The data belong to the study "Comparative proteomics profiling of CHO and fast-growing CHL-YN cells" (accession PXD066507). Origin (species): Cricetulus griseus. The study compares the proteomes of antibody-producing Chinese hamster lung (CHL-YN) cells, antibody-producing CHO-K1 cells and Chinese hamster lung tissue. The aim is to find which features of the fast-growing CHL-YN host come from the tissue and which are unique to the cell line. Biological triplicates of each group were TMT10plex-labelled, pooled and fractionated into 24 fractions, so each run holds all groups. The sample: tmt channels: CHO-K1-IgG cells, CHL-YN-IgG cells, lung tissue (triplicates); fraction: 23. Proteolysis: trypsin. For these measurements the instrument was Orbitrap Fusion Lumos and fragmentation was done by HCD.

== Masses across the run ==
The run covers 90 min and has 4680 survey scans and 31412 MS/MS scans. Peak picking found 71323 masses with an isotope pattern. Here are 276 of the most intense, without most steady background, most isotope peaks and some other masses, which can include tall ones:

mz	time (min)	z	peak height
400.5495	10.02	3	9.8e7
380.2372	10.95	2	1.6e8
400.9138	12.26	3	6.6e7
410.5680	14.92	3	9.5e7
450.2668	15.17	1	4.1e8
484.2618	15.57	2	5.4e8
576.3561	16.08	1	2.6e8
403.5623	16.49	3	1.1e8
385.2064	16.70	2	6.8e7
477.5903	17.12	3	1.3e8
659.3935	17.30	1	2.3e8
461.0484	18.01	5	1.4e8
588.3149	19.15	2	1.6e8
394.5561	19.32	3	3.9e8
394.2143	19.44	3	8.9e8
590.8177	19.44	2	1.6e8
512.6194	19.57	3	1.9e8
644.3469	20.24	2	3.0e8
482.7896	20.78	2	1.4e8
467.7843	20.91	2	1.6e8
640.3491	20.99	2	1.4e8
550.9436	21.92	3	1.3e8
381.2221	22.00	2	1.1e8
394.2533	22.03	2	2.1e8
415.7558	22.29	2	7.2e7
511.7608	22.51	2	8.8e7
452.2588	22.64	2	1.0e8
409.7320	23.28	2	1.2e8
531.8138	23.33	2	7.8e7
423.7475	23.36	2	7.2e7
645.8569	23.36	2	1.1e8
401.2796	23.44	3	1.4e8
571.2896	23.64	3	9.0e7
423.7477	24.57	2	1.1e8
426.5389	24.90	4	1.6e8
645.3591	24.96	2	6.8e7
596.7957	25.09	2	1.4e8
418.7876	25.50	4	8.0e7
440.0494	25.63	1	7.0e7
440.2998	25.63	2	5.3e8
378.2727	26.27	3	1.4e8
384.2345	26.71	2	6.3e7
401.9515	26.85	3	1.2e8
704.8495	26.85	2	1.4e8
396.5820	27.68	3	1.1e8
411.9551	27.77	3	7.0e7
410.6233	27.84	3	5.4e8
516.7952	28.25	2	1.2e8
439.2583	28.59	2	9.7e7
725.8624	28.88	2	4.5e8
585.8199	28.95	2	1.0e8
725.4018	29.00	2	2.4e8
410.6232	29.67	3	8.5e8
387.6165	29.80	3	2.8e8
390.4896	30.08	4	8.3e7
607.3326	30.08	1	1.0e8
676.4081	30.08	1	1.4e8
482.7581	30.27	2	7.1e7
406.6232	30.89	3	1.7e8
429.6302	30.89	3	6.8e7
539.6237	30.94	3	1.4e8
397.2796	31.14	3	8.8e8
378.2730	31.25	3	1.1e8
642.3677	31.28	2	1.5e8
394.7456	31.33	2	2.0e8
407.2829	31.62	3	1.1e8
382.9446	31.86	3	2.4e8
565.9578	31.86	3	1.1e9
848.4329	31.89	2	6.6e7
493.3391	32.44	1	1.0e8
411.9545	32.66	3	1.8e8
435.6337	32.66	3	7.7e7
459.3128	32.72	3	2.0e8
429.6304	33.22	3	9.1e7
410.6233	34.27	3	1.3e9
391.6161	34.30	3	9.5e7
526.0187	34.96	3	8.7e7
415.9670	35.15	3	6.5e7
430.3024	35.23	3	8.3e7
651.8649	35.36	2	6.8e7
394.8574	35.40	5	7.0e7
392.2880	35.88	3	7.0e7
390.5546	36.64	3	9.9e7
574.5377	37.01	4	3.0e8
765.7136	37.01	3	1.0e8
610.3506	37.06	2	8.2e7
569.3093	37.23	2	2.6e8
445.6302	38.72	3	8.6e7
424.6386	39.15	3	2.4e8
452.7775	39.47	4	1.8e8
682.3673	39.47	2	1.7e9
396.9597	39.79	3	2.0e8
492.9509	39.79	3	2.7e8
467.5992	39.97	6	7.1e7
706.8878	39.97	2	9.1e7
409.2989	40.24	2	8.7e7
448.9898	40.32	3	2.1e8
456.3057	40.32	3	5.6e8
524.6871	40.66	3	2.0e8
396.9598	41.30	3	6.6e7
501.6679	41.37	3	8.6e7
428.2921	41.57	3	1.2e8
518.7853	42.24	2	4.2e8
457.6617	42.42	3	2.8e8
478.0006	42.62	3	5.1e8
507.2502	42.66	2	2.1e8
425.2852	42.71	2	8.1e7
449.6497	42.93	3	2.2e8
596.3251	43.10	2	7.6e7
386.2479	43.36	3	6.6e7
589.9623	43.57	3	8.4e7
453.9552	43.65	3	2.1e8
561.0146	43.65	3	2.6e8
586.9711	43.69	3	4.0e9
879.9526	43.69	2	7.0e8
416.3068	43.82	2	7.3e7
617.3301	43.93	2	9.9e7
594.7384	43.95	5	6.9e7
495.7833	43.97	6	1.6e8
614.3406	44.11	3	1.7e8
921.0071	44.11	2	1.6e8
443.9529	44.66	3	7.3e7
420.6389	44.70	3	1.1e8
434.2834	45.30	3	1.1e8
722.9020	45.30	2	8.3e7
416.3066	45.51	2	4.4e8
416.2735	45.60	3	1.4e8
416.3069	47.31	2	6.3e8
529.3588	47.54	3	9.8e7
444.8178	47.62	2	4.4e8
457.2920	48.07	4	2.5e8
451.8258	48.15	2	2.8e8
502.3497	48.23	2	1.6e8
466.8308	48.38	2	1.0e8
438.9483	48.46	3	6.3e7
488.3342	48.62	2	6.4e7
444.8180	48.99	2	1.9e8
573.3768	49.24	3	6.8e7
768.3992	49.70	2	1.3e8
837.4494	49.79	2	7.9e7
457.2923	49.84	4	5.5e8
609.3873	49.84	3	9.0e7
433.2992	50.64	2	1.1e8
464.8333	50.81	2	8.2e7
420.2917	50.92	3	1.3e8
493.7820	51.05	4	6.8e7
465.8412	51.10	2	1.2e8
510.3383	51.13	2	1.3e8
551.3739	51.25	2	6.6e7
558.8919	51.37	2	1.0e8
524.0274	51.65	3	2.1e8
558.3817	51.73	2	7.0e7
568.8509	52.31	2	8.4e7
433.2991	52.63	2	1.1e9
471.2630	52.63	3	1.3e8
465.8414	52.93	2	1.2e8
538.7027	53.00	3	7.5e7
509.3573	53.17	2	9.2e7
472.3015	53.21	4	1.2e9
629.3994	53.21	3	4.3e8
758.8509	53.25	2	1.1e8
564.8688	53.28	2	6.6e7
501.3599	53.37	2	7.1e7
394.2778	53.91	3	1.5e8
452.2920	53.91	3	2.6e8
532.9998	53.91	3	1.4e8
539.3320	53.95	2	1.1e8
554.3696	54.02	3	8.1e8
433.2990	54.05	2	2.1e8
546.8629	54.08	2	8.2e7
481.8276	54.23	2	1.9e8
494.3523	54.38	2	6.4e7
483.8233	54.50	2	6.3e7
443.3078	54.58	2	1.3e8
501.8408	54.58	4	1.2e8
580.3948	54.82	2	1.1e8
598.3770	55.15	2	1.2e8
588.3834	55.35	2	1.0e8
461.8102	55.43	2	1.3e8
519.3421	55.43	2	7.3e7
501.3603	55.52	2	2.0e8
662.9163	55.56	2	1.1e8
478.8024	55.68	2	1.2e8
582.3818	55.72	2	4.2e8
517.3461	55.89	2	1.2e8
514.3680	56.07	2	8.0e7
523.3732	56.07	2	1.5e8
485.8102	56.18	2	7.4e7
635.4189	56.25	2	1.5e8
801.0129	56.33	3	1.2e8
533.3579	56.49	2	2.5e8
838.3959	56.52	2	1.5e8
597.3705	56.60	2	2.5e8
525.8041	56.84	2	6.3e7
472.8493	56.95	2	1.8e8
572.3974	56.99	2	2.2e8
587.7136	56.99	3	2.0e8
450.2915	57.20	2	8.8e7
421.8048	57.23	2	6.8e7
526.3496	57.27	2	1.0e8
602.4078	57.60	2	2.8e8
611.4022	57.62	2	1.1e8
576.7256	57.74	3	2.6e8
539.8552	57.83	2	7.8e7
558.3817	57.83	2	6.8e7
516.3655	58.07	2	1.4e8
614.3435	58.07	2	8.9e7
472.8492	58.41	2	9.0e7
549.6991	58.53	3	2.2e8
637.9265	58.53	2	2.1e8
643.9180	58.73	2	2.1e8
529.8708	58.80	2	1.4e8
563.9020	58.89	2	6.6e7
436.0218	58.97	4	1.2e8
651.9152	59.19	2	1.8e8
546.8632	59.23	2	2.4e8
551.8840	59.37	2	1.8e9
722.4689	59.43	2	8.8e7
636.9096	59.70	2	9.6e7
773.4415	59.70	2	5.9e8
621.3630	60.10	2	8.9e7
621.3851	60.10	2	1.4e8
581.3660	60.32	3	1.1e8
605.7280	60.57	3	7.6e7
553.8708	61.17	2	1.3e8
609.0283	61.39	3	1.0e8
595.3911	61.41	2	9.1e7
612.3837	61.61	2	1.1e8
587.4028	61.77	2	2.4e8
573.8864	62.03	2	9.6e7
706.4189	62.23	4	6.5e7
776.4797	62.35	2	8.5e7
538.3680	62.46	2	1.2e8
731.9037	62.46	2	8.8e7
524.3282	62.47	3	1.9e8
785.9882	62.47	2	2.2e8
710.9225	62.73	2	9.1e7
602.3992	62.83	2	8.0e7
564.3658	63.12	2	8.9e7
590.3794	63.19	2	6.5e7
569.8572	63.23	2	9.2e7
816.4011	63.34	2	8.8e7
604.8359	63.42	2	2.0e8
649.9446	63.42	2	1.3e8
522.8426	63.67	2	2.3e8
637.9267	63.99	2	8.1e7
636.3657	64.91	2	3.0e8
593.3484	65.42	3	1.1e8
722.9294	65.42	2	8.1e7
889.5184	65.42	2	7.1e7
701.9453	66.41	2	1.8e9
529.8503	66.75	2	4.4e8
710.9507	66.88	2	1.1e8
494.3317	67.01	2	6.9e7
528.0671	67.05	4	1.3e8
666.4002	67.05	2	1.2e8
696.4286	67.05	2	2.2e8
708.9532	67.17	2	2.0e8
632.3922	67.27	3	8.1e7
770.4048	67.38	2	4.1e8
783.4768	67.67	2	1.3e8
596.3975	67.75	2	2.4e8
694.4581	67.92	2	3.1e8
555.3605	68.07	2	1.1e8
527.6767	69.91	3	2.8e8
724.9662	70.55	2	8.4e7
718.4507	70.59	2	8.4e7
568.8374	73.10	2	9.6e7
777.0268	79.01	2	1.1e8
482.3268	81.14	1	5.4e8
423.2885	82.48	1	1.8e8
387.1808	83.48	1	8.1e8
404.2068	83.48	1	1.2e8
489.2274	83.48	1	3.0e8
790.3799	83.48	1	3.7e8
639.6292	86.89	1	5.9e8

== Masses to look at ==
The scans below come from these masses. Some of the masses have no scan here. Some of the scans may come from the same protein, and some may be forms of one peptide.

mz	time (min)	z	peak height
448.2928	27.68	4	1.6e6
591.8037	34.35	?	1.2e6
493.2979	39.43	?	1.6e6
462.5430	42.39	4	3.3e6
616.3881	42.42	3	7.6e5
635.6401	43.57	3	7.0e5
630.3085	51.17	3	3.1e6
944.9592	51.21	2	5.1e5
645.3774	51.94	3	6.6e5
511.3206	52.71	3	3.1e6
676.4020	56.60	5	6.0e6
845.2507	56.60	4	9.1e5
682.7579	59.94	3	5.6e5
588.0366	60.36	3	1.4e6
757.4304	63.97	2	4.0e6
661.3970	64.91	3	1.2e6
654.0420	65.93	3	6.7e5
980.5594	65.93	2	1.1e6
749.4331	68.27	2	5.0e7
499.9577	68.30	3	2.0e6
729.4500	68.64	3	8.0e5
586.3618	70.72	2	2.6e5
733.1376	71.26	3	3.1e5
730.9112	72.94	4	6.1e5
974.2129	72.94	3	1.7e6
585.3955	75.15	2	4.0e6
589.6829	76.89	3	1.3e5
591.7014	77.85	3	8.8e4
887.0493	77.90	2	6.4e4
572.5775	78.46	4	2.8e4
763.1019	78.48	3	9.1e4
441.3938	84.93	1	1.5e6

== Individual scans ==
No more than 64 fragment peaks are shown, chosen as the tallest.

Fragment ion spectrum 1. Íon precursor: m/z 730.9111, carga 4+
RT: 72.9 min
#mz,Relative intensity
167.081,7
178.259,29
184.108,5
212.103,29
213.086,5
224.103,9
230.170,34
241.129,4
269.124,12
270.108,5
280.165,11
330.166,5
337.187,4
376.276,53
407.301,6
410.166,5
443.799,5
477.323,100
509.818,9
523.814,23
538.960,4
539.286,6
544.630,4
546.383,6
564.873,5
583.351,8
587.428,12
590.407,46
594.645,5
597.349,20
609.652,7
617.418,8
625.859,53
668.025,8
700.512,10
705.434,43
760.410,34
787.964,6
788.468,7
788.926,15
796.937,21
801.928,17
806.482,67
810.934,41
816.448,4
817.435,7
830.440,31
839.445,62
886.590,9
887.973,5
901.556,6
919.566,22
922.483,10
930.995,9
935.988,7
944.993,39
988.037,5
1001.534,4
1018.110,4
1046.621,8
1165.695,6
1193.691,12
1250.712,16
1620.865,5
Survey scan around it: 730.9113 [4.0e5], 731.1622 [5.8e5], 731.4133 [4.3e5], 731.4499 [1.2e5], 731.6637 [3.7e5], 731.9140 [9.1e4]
Peptide matches:
* (tmt)-K(tmt)IWC(cam)FGPDGTGPNILTDITK(tmt) (near certain)
What each peak is:
int PN-CO	184.11
int PN	212.10
int PD	213.09
intact tag	230.17
int GPN	269.12
int GPD	270.11
int LTD	330.17
y1	376.28
b3^2	443.80
y2	477.32
b4^2	523.81
b1	587.43
y3	590.41
b5^2	597.35
b6^2	625.86
b2	700.51
y4	705.43
b9^2	760.41
y5-H2O	788.47
b10-H2O^2	801.93
y5	806.48
b10^2	810.93
b11-H2O^2	830.44
b11^2	839.45
b3	886.59
b12^2	887.97
y6-H2O	901.56
y6	919.57
b13-H2O^2	935.99
b13^2	944.99
b14^2	1001.53
b4	1046.62
a5	1165.70
b5	1193.69
b6	1250.71
b10	1620.87

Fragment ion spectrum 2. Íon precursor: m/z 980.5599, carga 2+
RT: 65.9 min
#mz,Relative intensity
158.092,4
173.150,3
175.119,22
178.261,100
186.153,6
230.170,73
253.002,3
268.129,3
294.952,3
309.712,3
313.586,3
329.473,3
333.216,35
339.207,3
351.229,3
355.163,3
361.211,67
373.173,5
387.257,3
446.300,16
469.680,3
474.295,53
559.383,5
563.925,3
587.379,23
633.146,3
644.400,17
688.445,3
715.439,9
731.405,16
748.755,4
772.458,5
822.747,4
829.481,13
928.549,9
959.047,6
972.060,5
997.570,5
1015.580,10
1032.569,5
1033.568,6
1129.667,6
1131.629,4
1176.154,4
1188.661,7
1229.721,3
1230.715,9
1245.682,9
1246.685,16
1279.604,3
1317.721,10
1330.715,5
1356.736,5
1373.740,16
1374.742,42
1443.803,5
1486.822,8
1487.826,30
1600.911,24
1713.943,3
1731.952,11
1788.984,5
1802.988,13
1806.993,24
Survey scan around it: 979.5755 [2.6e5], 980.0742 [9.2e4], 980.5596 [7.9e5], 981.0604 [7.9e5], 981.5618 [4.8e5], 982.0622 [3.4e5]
Peptide matches:
* (tmt)-MLLGAGGVSLTPSTSLAR (near certain)
What each peak is:
y1-NH3	158.09
y1	175.12
intact tag	230.17
a1	333.22
b1	361.21
int PSTS	373.17
a2	446.30
b2	474.30
a3	559.38
b3	587.38
b4	644.40
b5	715.44
y7	731.41
b6	772.46
b7	829.48
b8	928.55
b9-H2O	997.57
b9	1015.58
y10	1032.57
y10 isotope	1033.57
y11	1131.63
y12	1188.66
b11	1229.72
y13	1245.68
y15	1373.74
y16	1486.82

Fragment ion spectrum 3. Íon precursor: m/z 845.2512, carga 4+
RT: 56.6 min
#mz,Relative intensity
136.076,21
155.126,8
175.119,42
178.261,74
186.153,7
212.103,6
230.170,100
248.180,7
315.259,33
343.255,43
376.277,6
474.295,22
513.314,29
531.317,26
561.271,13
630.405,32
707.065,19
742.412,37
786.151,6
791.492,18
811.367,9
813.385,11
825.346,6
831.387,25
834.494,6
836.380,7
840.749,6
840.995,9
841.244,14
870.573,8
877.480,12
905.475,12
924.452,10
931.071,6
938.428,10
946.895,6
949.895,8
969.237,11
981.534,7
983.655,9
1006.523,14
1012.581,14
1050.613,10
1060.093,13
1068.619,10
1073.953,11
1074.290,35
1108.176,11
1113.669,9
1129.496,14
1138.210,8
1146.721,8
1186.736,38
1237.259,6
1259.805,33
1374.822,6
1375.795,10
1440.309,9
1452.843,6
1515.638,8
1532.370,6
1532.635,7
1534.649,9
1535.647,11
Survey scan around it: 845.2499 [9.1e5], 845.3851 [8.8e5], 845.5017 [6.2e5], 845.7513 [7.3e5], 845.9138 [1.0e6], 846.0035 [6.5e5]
Peptide matches:
* (tmt)-IMGPNYTPGK(tmt)K(tmt)EDLYLK(tmt)PIQR (near certain)
What each peak is:
Imm-Y	136.08
y1	175.12
int PN	212.10
intact tag	230.17
a1	315.26
b1	343.26
b2	474.30
y4	513.31
b3	531.32
y8^2	630.41
b13^3	707.07
b5	742.41
y14^3	791.49
prec-H2O^4	840.75
prec-NH3^4	841.00
prec-NH3^4 isotope	841.24
y5	870.57
a6	877.48
b6	905.48
y11^2	931.07
y18^3	949.90
y6	983.66
b7	1006.52
y20^3	1012.58
b13^2	1060.09
b20^3	1068.62
int PGK(tmt)K(tmt)ED	1113.67
y13^2	1138.21
y7	1146.72
y14^2	1186.74
y15^2	1237.26
y8	1259.81
y9	1374.82
y19^2	1452.84

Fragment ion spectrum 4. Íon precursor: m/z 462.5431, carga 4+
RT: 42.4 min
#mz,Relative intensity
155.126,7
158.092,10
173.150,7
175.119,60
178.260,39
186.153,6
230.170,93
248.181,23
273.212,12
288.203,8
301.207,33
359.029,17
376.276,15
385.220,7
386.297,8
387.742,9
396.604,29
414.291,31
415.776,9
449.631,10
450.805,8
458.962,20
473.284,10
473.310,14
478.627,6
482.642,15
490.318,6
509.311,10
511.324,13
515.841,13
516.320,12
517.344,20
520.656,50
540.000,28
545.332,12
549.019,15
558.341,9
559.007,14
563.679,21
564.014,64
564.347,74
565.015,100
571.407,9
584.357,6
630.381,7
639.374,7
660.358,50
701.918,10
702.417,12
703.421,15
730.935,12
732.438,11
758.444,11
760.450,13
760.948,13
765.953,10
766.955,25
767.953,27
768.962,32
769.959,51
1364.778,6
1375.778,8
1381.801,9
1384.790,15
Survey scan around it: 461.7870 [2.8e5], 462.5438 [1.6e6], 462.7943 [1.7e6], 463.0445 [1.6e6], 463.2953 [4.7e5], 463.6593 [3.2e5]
Peptide matches:
* (tmt)-AIMDK(tmt)K(tmt)ANIR (near certain)
What each peak is:
y1-NH3	158.09
y1	175.12
intact tag	230.17
a1	273.21
y2	288.20
b1	301.21
y3-NH3	385.22
a2	386.30
y6^3	396.60
b2	414.29
y5^2	415.78
b6^3	458.96
y4	473.28
y8^3	478.63
b7^3	482.64
b5^2	509.31
y9^3	516.32
b8^3	520.66
b3	545.33
b4	660.36

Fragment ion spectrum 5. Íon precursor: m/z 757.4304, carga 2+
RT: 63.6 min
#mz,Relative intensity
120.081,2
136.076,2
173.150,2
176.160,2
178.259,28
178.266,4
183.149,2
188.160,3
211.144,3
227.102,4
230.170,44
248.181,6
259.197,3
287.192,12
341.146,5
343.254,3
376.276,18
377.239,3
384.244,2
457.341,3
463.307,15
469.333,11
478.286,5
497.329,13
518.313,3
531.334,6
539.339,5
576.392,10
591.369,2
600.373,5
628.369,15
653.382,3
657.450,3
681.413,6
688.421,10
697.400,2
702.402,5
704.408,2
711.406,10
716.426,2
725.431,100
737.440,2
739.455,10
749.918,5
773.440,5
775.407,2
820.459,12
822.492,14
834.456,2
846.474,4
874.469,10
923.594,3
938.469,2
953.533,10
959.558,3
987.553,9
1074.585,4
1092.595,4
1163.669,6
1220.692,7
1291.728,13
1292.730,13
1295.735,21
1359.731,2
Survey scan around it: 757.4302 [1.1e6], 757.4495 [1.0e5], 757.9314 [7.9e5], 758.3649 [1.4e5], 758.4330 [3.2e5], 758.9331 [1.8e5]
Peptide matches:
* (tmt)-GPLMM(ox)YISK(tmt) (near certain)
What each peak is:
Imm-Y	136.08
intact tag	230.17
a1	259.20
b1	287.19
y1	376.28
b2	384.24
y2	463.31
a3	469.33
b3	497.33
y3	576.39
a4	600.37
b4	628.37
b5-CH4SO	711.41
prec-CH4SO^2	725.43
y4	739.46
b5	775.41
y5-CH4SO	822.49
b6-CH4SO	874.47
b6	938.47
y6-CH4SO	953.53
b7-CH4SO	987.55
b8-CH4SO	1074.59
y8-CH4SO	1163.67

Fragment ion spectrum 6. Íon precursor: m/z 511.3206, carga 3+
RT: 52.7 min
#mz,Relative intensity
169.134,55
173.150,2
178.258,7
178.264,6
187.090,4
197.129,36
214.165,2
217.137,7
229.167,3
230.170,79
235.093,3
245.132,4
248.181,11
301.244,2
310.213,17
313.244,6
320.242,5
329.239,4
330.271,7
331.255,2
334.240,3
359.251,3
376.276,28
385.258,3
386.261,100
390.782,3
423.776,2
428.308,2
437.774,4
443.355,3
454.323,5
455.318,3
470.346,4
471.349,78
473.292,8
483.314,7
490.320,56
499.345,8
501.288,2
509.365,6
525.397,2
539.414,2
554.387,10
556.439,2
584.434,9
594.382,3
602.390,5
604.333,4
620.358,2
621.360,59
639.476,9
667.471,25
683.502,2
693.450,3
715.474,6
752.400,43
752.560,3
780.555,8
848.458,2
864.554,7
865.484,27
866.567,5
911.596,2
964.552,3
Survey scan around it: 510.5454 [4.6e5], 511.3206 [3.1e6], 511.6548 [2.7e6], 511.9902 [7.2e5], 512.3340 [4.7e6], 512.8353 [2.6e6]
Peptide matches:
* IK(tmt)PVLMMNK(tmt) (near certain)
What each peak is:
int PV-CO	169.13
int PV	197.13
int LM-CO	217.14
intact tag	230.17
int LM	245.13
int PVL	310.21
b4^2	334.24
y1-NH3	359.25
y1	376.28
b5^2	390.78
a2	443.36
b2-NH3	454.32
int K(tmt)P	455.32
b2	471.35
y2-NH3	473.29
y2	490.32
int K(tmt)PV	554.39
y3-NH3	604.33
y3	621.36
a4	639.48
b4	667.47
y4	752.40
a5	752.56
b5	780.56
y5-NH3	848.46
y5	865.48
b6	911.60
y6	964.55

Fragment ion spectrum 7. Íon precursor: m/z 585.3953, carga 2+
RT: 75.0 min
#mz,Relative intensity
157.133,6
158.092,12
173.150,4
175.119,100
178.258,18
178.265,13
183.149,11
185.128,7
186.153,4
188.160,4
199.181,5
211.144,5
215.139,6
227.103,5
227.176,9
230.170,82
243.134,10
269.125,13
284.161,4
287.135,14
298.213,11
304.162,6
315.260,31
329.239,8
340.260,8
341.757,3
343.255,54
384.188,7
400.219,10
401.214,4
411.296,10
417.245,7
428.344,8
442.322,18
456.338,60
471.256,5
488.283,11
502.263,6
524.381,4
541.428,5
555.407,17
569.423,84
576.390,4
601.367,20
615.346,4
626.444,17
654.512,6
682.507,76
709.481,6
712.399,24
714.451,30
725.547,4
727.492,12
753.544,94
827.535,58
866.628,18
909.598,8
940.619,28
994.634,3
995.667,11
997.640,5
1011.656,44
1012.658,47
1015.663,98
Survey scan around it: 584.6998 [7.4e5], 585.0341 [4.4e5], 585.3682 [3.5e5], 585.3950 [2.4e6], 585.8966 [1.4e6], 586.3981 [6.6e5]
Peptide matches:
* (tmt)-LLILALER (near certain)
What each peak is:
int LA-CO	157.13
y1-NH3	158.09
y1	175.12
int LA	185.13
int LI-CO	199.18
int LE-CO	215.14
int LI	227.18
intact tag	230.17
int LE	243.13
y2-NH3	287.14
int ILA	298.21
y2	304.16
a1	315.26
int LIL	340.26
b1	343.26
y3-NH3	400.22
int LILA	411.30
y3	417.25
a2	428.34
b2	456.34
y4-NH3	471.26
y4	488.28
a3	541.43
b3	569.42
prec-H2O^2	576.39
y5	601.37
a4	654.51
b4	682.51
y6	714.45
a5	725.55
b5	753.54
y7	827.54
b6	866.63
b7	995.67
Probably mixed in: (tmt)-VLLATLSIPITPER/3 at m/z 584.70, with y3 401.21, b2 442.32, y4 502.26, b3 555.41, y5 615.35, b4 626.44, y6 712.40, b5 727.49

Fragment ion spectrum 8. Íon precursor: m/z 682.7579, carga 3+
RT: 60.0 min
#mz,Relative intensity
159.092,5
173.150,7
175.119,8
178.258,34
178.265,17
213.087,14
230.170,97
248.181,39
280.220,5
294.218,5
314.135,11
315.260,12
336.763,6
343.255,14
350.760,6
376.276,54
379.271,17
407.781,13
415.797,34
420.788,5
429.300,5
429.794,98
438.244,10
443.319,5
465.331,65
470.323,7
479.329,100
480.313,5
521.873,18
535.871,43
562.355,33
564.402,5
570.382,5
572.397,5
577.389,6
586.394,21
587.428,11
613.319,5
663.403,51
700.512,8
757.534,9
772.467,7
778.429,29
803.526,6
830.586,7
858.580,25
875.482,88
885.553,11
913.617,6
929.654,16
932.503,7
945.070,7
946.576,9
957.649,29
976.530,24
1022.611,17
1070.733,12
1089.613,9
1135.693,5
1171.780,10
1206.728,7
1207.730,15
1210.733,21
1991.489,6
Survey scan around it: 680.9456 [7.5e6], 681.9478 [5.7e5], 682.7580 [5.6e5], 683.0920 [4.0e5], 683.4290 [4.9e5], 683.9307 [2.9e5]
Peptide matches:
* (tmt)-K(tmt)LGTVITPDTWK(tmt) (near certain)
What each peak is:
Imm-W	159.09
int PD	213.09
intact tag	230.17
b1^2	294.22
int TPD	314.14
b2^2	350.76
y1	376.28
b3^2	379.27
b4-H2O^2	420.79
b4^2	429.79
y5^2	438.24
b5-H2O^2	470.32
b5^2	479.33
b6^2	535.87
y2	562.36
b7-H2O^2	577.39
b7^2	586.39
b1	587.43
y3	663.40
b2	700.51
b3	757.53
y4	778.43
a4	830.59
b4	858.58
y5	875.48
a5	929.65
b5	957.65
y6	976.53
b6	1070.73
y7	1089.61
b7	1171.78

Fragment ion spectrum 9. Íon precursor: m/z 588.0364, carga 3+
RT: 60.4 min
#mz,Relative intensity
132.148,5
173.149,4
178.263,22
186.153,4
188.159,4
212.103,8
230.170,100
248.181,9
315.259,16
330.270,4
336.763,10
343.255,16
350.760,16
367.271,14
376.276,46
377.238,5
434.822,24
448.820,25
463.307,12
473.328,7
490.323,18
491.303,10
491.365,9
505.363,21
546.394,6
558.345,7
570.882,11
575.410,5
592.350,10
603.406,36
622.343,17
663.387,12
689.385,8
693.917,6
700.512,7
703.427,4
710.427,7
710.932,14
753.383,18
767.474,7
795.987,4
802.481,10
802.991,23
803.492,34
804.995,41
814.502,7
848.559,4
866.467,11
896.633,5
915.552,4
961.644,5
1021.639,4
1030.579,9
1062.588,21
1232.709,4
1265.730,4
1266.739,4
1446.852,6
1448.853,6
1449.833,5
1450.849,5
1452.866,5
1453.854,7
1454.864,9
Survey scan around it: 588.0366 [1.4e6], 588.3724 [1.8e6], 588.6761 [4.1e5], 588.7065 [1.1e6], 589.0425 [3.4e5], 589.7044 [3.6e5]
Peptide matches:
* (tmt)-IK(tmt)PVLMMN(deam)K(tmt) (near certain)
What each peak is:
intact tag	230.17
a1	315.26
b1	343.26
b2^2	350.76
y1	376.28
b4^2	448.82
y2	491.30
b5^2	505.36
b6^2	570.88
y3	622.34
b8^2	693.92
b2	700.51
y8^2	710.43
y4	753.38
y5	866.47
b4	896.63
y7	1062.59

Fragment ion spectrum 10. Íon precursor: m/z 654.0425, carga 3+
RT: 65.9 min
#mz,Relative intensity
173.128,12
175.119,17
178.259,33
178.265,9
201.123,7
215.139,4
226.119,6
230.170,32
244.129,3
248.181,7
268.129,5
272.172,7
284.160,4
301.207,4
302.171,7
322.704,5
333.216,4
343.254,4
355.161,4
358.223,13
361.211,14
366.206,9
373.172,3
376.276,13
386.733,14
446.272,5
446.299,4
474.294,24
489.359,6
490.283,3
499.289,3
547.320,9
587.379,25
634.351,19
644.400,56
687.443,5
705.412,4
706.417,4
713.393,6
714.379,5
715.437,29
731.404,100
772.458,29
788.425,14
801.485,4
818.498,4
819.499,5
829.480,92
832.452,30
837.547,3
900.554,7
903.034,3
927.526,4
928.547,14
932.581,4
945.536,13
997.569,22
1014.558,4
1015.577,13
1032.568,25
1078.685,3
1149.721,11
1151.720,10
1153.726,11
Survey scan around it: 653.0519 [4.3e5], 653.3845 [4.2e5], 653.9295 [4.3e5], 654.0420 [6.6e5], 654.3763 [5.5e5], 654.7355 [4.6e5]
The same neutral mass as scan 2, at another charge and at about the same time. The peaks in common include scan 2's b5, b6, b7, b8, b9, y1, y7 and y10.
Peptide matches:
* (tmt)-MLLGAGGVSLTPSTSLAR (near certain)
What each peak is:
int SL-CO	173.13
y1	175.12
int SL	201.12
int LT	215.14
int GVS-H2O	226.12
intact tag	230.17
int GVS	244.13
int SLT-H2O	284.16
int SLT	302.17
a1	333.22
b1	361.21
y7^2	366.21
int PSTS	373.17
y4	446.27
a2	446.30
b2	474.29
y5	547.32
b3	587.38
y6	634.35
b4	644.40
a5	687.44
y7-H2O	713.39
y7-NH3	714.38
b5	715.44
y7	731.40
b6	772.46
a7	801.49
b7	829.48
y8	832.45
a8	900.55
y9-H2O	927.53
b8	928.55
y9	945.54
b9-H2O	997.57
y10-H2O	1014.56
b9	1015.58
y10	1032.57

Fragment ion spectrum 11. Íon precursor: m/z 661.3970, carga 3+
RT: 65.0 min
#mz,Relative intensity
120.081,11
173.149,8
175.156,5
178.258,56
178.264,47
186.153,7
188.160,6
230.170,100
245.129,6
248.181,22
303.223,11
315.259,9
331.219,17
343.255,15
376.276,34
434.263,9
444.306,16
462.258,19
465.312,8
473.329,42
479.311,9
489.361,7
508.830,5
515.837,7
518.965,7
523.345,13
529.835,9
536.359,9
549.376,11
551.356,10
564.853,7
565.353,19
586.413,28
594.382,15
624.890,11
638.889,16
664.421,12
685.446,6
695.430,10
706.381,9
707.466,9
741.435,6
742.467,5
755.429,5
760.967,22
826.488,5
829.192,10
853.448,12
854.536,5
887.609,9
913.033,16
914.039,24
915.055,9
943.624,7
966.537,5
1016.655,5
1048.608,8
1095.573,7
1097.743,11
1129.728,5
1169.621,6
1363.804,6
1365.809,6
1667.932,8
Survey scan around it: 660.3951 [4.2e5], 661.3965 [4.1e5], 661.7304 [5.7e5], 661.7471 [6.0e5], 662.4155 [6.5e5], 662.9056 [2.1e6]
Peptide matches:
* (tmt)-TMPFFLEGK(tmt)PK(tmt) (near certain)
What each peak is:
Imm-F	120.08
intact tag	230.17
a1	303.22
b1	331.22
y1	376.28
a2	434.26
y4^2	444.31
b2	462.26
y2	473.33
y5^2	508.83
b4	706.38
b9^2	755.43
y9^2	760.97
y10^2	826.49
b5	853.45
y4	887.61
b6	966.54
y5	1016.66
b7	1095.57
y6	1129.73

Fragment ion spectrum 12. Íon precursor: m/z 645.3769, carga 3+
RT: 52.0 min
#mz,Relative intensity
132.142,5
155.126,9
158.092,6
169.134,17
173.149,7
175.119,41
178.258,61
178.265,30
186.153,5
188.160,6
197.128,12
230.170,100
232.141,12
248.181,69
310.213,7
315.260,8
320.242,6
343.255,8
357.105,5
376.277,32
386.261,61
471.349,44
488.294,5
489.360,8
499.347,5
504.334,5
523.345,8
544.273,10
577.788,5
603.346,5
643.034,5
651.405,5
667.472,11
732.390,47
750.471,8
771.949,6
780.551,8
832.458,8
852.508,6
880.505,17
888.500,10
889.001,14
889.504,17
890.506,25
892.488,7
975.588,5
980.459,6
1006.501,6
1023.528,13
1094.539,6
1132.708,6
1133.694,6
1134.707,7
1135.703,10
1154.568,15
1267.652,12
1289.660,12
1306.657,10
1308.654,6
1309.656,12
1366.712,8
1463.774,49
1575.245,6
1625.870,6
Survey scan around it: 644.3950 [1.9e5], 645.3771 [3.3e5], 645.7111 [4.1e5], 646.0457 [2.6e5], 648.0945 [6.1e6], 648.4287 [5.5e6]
Relative to scan 6, this peptide measures about 402.17 Da heavier. Shared peaks include scan 6's b2, b4 and b5. Shifted by that mass: that scan's y2 to 892.49 (y5 here), y3 to 1023.53 (y6 here), y4 to 1154.57 (y7 here), y5 to 1267.65 (y8 here), y6 to 1366.71 (y9 here).
Peptide matches:
* IK(tmt)PVLMMNK(tmt)MDR (near certain)
What each peak is:
y1-NH3	158.09
y1	175.12
intact tag	230.17
int PVL	310.21
b2	471.35
y7^2	577.79
int MNK(tmt)	603.35
b4	667.47
y10^2	732.39
b5	780.55
b11^2	880.51
y5	892.49
y6-NH3	1006.50
y6	1023.53
y7	1154.57
y8	1267.65
y9	1366.71
y10	1463.77

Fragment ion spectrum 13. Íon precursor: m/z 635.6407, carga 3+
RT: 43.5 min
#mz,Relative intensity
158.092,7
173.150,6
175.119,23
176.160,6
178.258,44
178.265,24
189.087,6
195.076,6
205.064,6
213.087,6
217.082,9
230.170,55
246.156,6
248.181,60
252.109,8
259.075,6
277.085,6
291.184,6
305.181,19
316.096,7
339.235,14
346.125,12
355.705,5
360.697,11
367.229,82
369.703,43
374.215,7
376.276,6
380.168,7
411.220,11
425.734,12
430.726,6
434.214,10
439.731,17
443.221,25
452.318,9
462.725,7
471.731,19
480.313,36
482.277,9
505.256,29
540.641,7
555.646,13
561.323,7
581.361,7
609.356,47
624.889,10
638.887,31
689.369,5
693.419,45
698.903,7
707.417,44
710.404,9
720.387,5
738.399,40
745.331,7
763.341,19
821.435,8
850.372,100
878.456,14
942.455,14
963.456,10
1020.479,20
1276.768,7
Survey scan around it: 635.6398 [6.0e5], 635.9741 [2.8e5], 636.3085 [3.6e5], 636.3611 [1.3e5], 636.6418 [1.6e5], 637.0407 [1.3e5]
Peptide matches:
* (tmt)-HLEEM(ox)GLSEEMQAR (near certain)
What each peak is:
y1-NH3	158.09
y1	175.12
int SE-CO	189.09
int M(ox)G	205.06
int SE	217.08
intact tag	230.17
y2	246.16
int EM(ox)-H2O	259.08
int EM(ox)	277.09
b3^2	305.18
a1	339.24
int SEE	346.13
b4-H2O^2	360.70
b1	367.23
b4^2	369.70
y3	374.22
b5-H2O^2	434.21
b5^2	443.22
a2	452.32
b6-H2O^2	462.73
b6^2	471.73
b2	480.31
y4	505.26
a3	581.36
b3	609.36
a4	710.40
b4-H2O	720.39
b4	738.40
y6-H2O	745.33
y6	763.34
b5-CH4SO	821.44
y7	850.37
b6-CH4SO	878.46
b6	942.46
y8	963.46
y9	1020.48

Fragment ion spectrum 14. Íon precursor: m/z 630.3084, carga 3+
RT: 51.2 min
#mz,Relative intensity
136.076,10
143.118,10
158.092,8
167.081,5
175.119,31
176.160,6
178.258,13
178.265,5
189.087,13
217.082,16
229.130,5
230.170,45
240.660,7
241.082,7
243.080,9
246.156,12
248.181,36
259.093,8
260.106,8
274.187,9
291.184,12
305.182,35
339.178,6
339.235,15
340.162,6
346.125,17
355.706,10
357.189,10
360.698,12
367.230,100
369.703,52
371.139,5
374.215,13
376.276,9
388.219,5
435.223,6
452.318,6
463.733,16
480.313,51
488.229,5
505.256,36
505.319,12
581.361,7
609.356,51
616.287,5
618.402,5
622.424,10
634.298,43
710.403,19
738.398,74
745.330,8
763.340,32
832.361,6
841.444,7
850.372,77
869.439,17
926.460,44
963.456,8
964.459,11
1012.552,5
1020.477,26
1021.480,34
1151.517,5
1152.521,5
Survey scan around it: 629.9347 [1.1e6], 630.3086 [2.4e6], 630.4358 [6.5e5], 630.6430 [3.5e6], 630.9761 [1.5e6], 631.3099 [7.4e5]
Relative to scan 13, the neutral mass is about 16.00 Da lighter. The peaks in common include that scan's y1, y2, y3, y4, y6, y7, y8 and y9. Moved by the same mass, divided by the ion's charge: that scan's b5^2 to 435.22, b6 to 926.46, b6^2 to 463.73.
Peptide matches:
* (tmt)-HLEEMGLSEEMQAR (near certain)
What each peak is:
y1-NH3	158.09
y1	175.12
int SE-CO	189.09
int SE	217.08
y2-NH3	229.13
intact tag	230.17
b2^2	240.66
int EE-H2O	241.08
y2	246.16
int EE	259.09
int MQ	260.11
b3^2	305.18
a1	339.24
int SEE	346.13
y3-NH3	357.19
b4-H2O^2	360.70
b1	367.23
b4^2	369.70
y3	374.22
b5^2	435.22
a2	452.32
b6^2	463.73
b2	480.31
y4-NH3	488.23
y4	505.26
a3	581.36
b3	609.36
y5-H2O	616.29
y5	634.30
a4	710.40
b4	738.40
y6-H2O	745.33
y6	763.34
y7-H2O	832.36
a5	841.44
y7	850.37
b5	869.44
b6	926.46
y8	963.46
y9	1020.48
y10	1151.52
y10 isotope	1152.52

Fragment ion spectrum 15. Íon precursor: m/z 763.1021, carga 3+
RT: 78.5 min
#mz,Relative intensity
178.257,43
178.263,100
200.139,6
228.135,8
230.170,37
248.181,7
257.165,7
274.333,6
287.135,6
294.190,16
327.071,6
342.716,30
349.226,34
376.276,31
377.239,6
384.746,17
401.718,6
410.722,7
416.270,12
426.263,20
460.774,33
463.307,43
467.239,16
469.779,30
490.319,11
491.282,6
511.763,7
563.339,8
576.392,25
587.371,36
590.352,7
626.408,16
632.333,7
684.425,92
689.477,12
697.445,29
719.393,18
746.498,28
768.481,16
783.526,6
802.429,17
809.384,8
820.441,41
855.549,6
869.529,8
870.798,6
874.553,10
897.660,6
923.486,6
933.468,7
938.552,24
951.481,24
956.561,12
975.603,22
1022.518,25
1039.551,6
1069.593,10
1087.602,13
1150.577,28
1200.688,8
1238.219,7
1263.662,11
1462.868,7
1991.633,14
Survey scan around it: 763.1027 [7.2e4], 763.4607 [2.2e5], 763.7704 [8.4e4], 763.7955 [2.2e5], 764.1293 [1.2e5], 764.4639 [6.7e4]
Peptide matches:
* (tmt)-FNVETMAQLLNIPPNK(tmt) (near certain)
What each peak is:
intact tag	230.17
y3^2	294.19
y4^2	342.72
y1	376.28
b1	377.24
y2	490.32
b2	491.28
y3	587.37
b3	590.35
y4	684.43
b4	719.39
b5-H2O	802.43
b5	820.44
a6	923.49
b6-H2O	933.47
b6	951.48
b7	1022.52
b8	1150.58
b9	1263.66
Probably mixed in: (tmt)-SVPLAATSMLITQGLISK(tmt)/3 at m/z 763.46, with b2 416.27, y2 463.31, y3 576.39, b4 626.41, y4 689.48, b5 697.45, y5 746.50, b6 768.48, b7 869.53, y6 874.55, b8 956.56, y7 975.60, b9 1087.60, b10 1200.69

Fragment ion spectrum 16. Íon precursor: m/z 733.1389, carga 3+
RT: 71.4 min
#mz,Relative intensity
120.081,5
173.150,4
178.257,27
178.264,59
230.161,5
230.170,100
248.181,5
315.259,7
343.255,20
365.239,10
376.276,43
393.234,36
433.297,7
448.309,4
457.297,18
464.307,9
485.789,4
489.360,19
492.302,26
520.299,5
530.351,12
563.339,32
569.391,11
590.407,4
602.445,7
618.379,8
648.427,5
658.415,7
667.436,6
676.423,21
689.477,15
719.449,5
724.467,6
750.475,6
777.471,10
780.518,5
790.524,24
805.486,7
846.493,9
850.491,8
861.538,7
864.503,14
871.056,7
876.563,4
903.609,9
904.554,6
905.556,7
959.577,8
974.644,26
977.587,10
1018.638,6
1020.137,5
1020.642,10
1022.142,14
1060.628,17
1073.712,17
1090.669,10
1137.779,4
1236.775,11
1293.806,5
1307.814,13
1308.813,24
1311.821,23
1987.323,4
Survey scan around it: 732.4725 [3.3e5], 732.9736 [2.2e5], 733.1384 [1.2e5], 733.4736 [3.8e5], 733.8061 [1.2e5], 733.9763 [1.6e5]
Peptide matches:
* (tmt)-LNPIIK(tmt)PLMETIK(tmt) (near certain)
What each peak is:
intact tag	230.17
a1	315.26
b1	343.26
y1	376.28
b2	457.30
y2	489.36
b6^2	569.39
y3	590.41
b4	667.44
y4	719.45
b5	780.52
y5	850.49
y11^2	871.06
y7	1060.63
b6	1137.78
Probably mixed in: (tmt)-YVALTSLLK(tmt)/2 at m/z 733.47, with b2 492.30, b3 563.34, y3 602.45, b4 676.42, y4 689.48, b5 777.47, y5 790.52, b6 864.50, y6 903.61, y7 974.64, b7 977.59, y8 1073.71, b8 1090.67

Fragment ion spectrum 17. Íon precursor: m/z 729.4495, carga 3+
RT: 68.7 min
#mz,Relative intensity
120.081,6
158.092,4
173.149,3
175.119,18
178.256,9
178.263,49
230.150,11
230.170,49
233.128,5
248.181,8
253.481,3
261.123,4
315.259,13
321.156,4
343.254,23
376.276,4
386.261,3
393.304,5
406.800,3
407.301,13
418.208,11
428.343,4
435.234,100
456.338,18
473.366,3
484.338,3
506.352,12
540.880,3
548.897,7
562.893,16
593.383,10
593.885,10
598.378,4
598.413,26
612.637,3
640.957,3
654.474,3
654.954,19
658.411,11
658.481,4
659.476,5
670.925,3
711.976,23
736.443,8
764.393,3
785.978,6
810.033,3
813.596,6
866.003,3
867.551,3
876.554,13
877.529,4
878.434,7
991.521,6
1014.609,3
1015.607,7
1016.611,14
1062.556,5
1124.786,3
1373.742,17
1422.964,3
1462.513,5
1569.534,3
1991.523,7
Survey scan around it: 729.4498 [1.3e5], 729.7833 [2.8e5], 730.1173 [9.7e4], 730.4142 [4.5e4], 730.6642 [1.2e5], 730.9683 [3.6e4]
Peptide matches:
* (tmt)-LLK(tmt)PTLALNLTDPYR (near certain)
What each peak is:
y1-NH3	158.09
y1	175.12
intact tag	230.17
int PY-CO	233.13
int PY	261.12
a1	315.26
y2-NH3	321.16
b1	343.25
b3^2	407.30
y3-NH3	418.21
a2	428.34
y3	435.23
b2	456.34
b5^2	506.35
b6^2	562.89
b7^2	598.41
b8^2	654.95
b9^2	711.98
y6	764.39
b11-H2O^2	810.03
b3	813.60
y13^2	866.00
b12-H2O^2	867.55
b12^2	876.55
y7	878.43
y8	991.52
y9	1062.56
b6	1124.79
y12	1373.74

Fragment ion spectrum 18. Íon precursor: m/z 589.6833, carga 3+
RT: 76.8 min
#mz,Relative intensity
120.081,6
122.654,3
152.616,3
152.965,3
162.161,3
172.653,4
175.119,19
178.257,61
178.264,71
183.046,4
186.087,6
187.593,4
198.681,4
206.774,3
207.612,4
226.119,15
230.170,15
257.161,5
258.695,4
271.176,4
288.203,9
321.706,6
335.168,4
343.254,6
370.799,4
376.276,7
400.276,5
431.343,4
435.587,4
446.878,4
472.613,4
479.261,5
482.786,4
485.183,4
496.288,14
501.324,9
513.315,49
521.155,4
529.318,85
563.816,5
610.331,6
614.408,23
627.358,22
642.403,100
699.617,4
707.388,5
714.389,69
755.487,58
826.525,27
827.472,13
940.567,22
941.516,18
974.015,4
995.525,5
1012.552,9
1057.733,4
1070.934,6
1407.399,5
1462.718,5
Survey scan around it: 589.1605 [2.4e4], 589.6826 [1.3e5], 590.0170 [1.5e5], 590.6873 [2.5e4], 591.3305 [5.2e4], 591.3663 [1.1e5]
Peptide matches:
* (tmt)-LGEILANLSNPQLR (near certain)
What each peak is:
y1	175.12
int AN	186.09
int PQ	226.12
intact tag	230.17
y4^2	257.16
y2-NH3	271.18
y2	288.20
b1	343.25
b2	400.28
y4-NH3	496.29
a3	501.32
y4	513.32
b3	529.32
y5-NH3	610.33
a4	614.41
y5	627.36
b4	642.40
y6	714.39
b5	755.49
b6	826.53
y7	827.47
b7	940.57
y8	941.52
y9-NH3	995.53
y9	1012.55

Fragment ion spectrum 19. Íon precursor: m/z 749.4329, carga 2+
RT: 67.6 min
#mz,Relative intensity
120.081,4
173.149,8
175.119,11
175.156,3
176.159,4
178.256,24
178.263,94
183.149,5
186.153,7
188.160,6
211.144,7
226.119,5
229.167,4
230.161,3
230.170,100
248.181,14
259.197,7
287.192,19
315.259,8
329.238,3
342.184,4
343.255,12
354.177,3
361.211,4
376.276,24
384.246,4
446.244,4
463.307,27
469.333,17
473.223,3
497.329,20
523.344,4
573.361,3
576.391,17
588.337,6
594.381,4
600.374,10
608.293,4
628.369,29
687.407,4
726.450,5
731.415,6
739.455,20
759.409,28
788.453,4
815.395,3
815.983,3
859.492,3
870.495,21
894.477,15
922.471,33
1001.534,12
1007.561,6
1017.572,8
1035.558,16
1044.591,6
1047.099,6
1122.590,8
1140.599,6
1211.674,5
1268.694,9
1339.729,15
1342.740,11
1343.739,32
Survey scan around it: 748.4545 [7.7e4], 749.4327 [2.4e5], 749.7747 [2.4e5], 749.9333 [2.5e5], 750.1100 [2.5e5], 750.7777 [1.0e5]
Relative to scan 5, the neutral mass is about 15.99 Da lighter. Shared peaks include that scan's b1, b2, b3, b4, y1, y2, y3 and y4. Moved by the same mass: scan 5's b5 to 759.41, b6 to 922.47.
Peptide matches:
* (tmt)-GPLMMYISK(tmt) (near certain)
What each peak is:
intact tag	230.17
a1	259.20
b1	287.19
int PLM	342.18
y1	376.28
b2	384.25
y2	463.31
a3	469.33
int PLMM	473.22
b3	497.33
y3	576.39
a4	600.37
b4	628.37
a5	731.42
y4	739.46
b5	759.41
y5	870.50
a6	894.48
b6	922.47
y6	1001.53
a7	1007.56
b7	1035.56
b8	1122.59
y8	1211.67

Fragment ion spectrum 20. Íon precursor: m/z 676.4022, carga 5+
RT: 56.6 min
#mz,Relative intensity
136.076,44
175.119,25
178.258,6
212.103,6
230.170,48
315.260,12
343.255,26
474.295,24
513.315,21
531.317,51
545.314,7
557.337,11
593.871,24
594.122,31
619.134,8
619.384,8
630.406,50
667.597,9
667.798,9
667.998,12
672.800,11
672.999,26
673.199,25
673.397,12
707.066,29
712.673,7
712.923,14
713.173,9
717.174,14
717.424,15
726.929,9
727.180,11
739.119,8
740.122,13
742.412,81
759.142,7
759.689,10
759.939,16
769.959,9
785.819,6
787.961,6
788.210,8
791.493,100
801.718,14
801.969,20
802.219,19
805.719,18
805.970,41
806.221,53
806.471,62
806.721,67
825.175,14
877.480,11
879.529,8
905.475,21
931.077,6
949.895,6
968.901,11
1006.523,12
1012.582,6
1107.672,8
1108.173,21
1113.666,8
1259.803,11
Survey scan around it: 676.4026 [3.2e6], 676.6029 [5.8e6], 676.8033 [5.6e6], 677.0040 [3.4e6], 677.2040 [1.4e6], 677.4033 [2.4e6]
The same neutral mass as scan 3, in a different charge state and at about the same time. Recurring here: scan 3's y1, y4, y8, y8^2, y11^2, y14^3, y18^3 and y20^3.
Peptide matches:
* (tmt)-IMGPNYTPGK(tmt)K(tmt)EDLYLK(tmt)PIQR (near certain)
What each peak is:
Imm-Y	136.08
y1	175.12
int PN	212.10
intact tag	230.17
a1	315.26
b1	343.26
b2	474.30
y4	513.32
b3	531.32
y8^2	630.41
prec-H2O^5	672.80
prec-NH3^5	673.00
prec-NH3^5 isotope	673.20
prec-NH3^5 2nd isotope	673.40
b13^3	707.07
b5	742.41
y13^3	759.14
y14^3	791.49
y15^3	825.18
a6	877.48
y16^3	879.53
b6	905.48
y11^2	931.08
y18^3	949.90
y19^3	968.90
b7	1006.52
y20^3	1012.58
int PGK(tmt)K(tmt)ED	1113.67
y8	1259.80

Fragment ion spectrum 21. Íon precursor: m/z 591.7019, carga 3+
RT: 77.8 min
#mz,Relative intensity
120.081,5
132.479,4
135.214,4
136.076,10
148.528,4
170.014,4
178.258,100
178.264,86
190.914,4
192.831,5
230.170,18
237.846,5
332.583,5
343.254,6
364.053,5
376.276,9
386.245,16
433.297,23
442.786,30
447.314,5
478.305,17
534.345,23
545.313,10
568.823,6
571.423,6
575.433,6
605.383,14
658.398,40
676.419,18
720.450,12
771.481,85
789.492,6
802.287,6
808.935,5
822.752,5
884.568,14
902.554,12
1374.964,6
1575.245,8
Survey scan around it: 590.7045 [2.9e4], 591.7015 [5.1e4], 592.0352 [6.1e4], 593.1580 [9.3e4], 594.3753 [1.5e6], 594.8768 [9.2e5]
Peptide matches:
* (tmt)-SLDLLLAAAAATGK(tmt) (near certain)
What each peak is:
intact tag	230.17
y1	376.28
y2	433.30
y3	534.35
b3	545.31
y4	605.38
b4	658.40
y5	676.42
b5	771.48
b6	884.57

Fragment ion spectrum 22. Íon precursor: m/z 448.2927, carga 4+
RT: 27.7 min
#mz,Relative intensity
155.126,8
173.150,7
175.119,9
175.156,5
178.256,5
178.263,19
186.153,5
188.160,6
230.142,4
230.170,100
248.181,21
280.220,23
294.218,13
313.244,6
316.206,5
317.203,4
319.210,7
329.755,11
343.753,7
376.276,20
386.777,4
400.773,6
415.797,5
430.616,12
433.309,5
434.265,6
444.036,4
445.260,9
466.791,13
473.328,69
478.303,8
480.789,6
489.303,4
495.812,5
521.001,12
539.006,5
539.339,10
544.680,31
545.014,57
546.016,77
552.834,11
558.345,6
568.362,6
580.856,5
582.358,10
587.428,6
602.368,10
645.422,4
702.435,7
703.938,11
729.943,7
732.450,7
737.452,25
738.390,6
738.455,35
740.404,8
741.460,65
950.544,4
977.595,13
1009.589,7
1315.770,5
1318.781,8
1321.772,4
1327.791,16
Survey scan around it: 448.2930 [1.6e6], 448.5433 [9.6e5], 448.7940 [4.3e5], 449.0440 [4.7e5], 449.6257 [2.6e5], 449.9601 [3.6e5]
Peptide matches:
* (tmt)-K(tmt)VNC(cam)K(tmt)PK(tmt) (near certain)
What each peak is:
intact tag	230.17
b1^2	294.22
b2^2	343.75
y1	376.28
b3^2	400.77
y3^2	415.80
prec-NH3^4	444.04
y2	473.33
b4^2	480.79
y4^2	495.81
y5^2	552.83
b1	587.43
y6^2	602.37

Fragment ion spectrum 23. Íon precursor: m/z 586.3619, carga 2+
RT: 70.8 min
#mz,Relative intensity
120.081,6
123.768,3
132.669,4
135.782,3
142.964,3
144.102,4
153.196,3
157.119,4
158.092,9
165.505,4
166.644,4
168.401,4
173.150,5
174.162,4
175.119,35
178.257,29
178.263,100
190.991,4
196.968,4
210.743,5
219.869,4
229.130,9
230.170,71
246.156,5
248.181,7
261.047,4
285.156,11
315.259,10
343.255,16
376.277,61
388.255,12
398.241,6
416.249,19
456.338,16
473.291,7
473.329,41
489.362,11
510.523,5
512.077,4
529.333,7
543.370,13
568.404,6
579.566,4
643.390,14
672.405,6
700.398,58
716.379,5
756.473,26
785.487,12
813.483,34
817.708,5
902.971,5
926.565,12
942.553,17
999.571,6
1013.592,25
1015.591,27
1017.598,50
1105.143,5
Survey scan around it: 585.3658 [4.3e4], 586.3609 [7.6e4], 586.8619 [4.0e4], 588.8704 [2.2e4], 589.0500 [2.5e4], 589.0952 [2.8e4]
Peptide matches:
* (tmt)-WLGNLLAR (near certain)
What each peak is:
y1-NH3	158.09
y1	175.12
y2-NH3	229.13
intact tag	230.17
y2	246.16
int LGN	285.16
a1	388.26
int LGNL	398.24
b1	416.25
b2	529.33
y6	643.39
a4	672.41
b4	700.40
y7	756.47
a5	785.49
b5	813.48
b6	926.57

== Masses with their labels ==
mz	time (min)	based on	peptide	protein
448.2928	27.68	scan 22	(tmt)-K(tmt)VNC(cam)K(tmt)PK(tmt)	Ccdc137
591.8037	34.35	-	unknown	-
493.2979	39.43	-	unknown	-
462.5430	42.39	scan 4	(tmt)-AIMDK(tmt)K(tmt)ANIR	a variant or close relative of EEF2
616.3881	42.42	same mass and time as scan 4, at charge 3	(tmt)-AIMDK(tmt)K(tmt)ANIR	a variant or close relative of EEF2
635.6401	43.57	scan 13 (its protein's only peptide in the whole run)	(tmt)-HLEEM(ox)GLSEEMQAR	Ptgis (rests on one peptide)
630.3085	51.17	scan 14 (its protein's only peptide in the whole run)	(tmt)-HLEEMGLSEEMQAR	Ptgis (rests on one peptide)
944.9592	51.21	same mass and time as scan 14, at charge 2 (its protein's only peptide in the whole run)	(tmt)-HLEEMGLSEEMQAR	Ptgis (rests on one peptide)
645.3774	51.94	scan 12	IK(tmt)PVLMMNK(tmt)MDR	EEF2
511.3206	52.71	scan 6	IK(tmt)PVLMMNK(tmt)	EEF2
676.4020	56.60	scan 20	(tmt)-IMGPNYTPGK(tmt)K(tmt)EDLYLK(tmt)PIQR	EEF2
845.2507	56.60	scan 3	(tmt)-IMGPNYTPGK(tmt)K(tmt)EDLYLK(tmt)PIQR	EEF2
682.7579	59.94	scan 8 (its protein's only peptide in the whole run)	(tmt)-K(tmt)LGTVITPDTWK(tmt)	Cript (rests on one peptide)
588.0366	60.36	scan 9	(tmt)-IK(tmt)PVLMMN(deam)K(tmt)	EEF2
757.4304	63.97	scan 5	(tmt)-GPLMM(ox)YISK(tmt)	EEF2
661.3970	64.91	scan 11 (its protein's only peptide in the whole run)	(tmt)-TMPFFLEGK(tmt)PK(tmt)	Tudor domain-containing protein 7 (A0A061IID8) (rests on one peptide)
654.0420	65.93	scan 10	(tmt)-MLLGAGGVSLTPSTSLAR	Ccdc137
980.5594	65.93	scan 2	(tmt)-MLLGAGGVSLTPSTSLAR	Ccdc137
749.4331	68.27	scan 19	(tmt)-GPLMMYISK(tmt)	EEF2
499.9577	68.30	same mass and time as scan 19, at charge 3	(tmt)-GPLMMYISK(tmt)	EEF2
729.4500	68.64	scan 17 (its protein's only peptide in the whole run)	(tmt)-LLK(tmt)PTLALNLTDPYR	Junb (rests on one peptide)
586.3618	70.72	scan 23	(tmt)-WLGNLLAR	Prpf8
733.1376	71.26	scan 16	(tmt)-LNPIIK(tmt)PLMETIK(tmt)	Btaf1
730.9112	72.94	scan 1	(tmt)-K(tmt)IWC(cam)FGPDGTGPNILTDITK(tmt)	EEF2
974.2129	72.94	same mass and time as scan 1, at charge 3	(tmt)-K(tmt)IWC(cam)FGPDGTGPNILTDITK(tmt)	EEF2
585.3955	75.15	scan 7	(tmt)-LLILALER	Prpf8
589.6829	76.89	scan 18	(tmt)-LGEILANLSNPQLR	Med24
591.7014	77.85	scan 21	(tmt)-SLDLLLAAAAATGK(tmt)	Med24
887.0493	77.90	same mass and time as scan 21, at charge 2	(tmt)-SLDLLLAAAAATGK(tmt)	Med24
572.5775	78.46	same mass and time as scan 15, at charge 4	(tmt)-FNVETMAQLLNIPPNK(tmt)	Ppfibp1
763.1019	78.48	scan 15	(tmt)-FNVETMAQLLNIPPNK(tmt)	Ppfibp1
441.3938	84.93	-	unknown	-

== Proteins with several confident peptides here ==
- Scans 1, 3, 4, 5, 6, 9, 12, 19 and 20: 6 peptides of Elongation factor 2 (EEF2, P09445) or of its close relatives.
- Scans 2, 10 and 22: 2 peptides of Coiled-coil domain containing 137 (Ccdc137, A0A3L7H9Y5). These scans cover residues 50-56 and 228-245 of its 289 residues.
- Scans 7 and 23: 2 peptides of Pre-mRNA-processing-splicing factor 8 (Prpf8, A0A9J7GDA7). These scans cover residues 651-658 and 838-845 of its 2335 residues.
- Scans 18 and 21: 2 peptides of Mediator of RNA polymerase II transcription subunit 24 (Med24, A0A8C2M7R5). These scans cover residues 218-231 and 464-477 of its 1006 residues.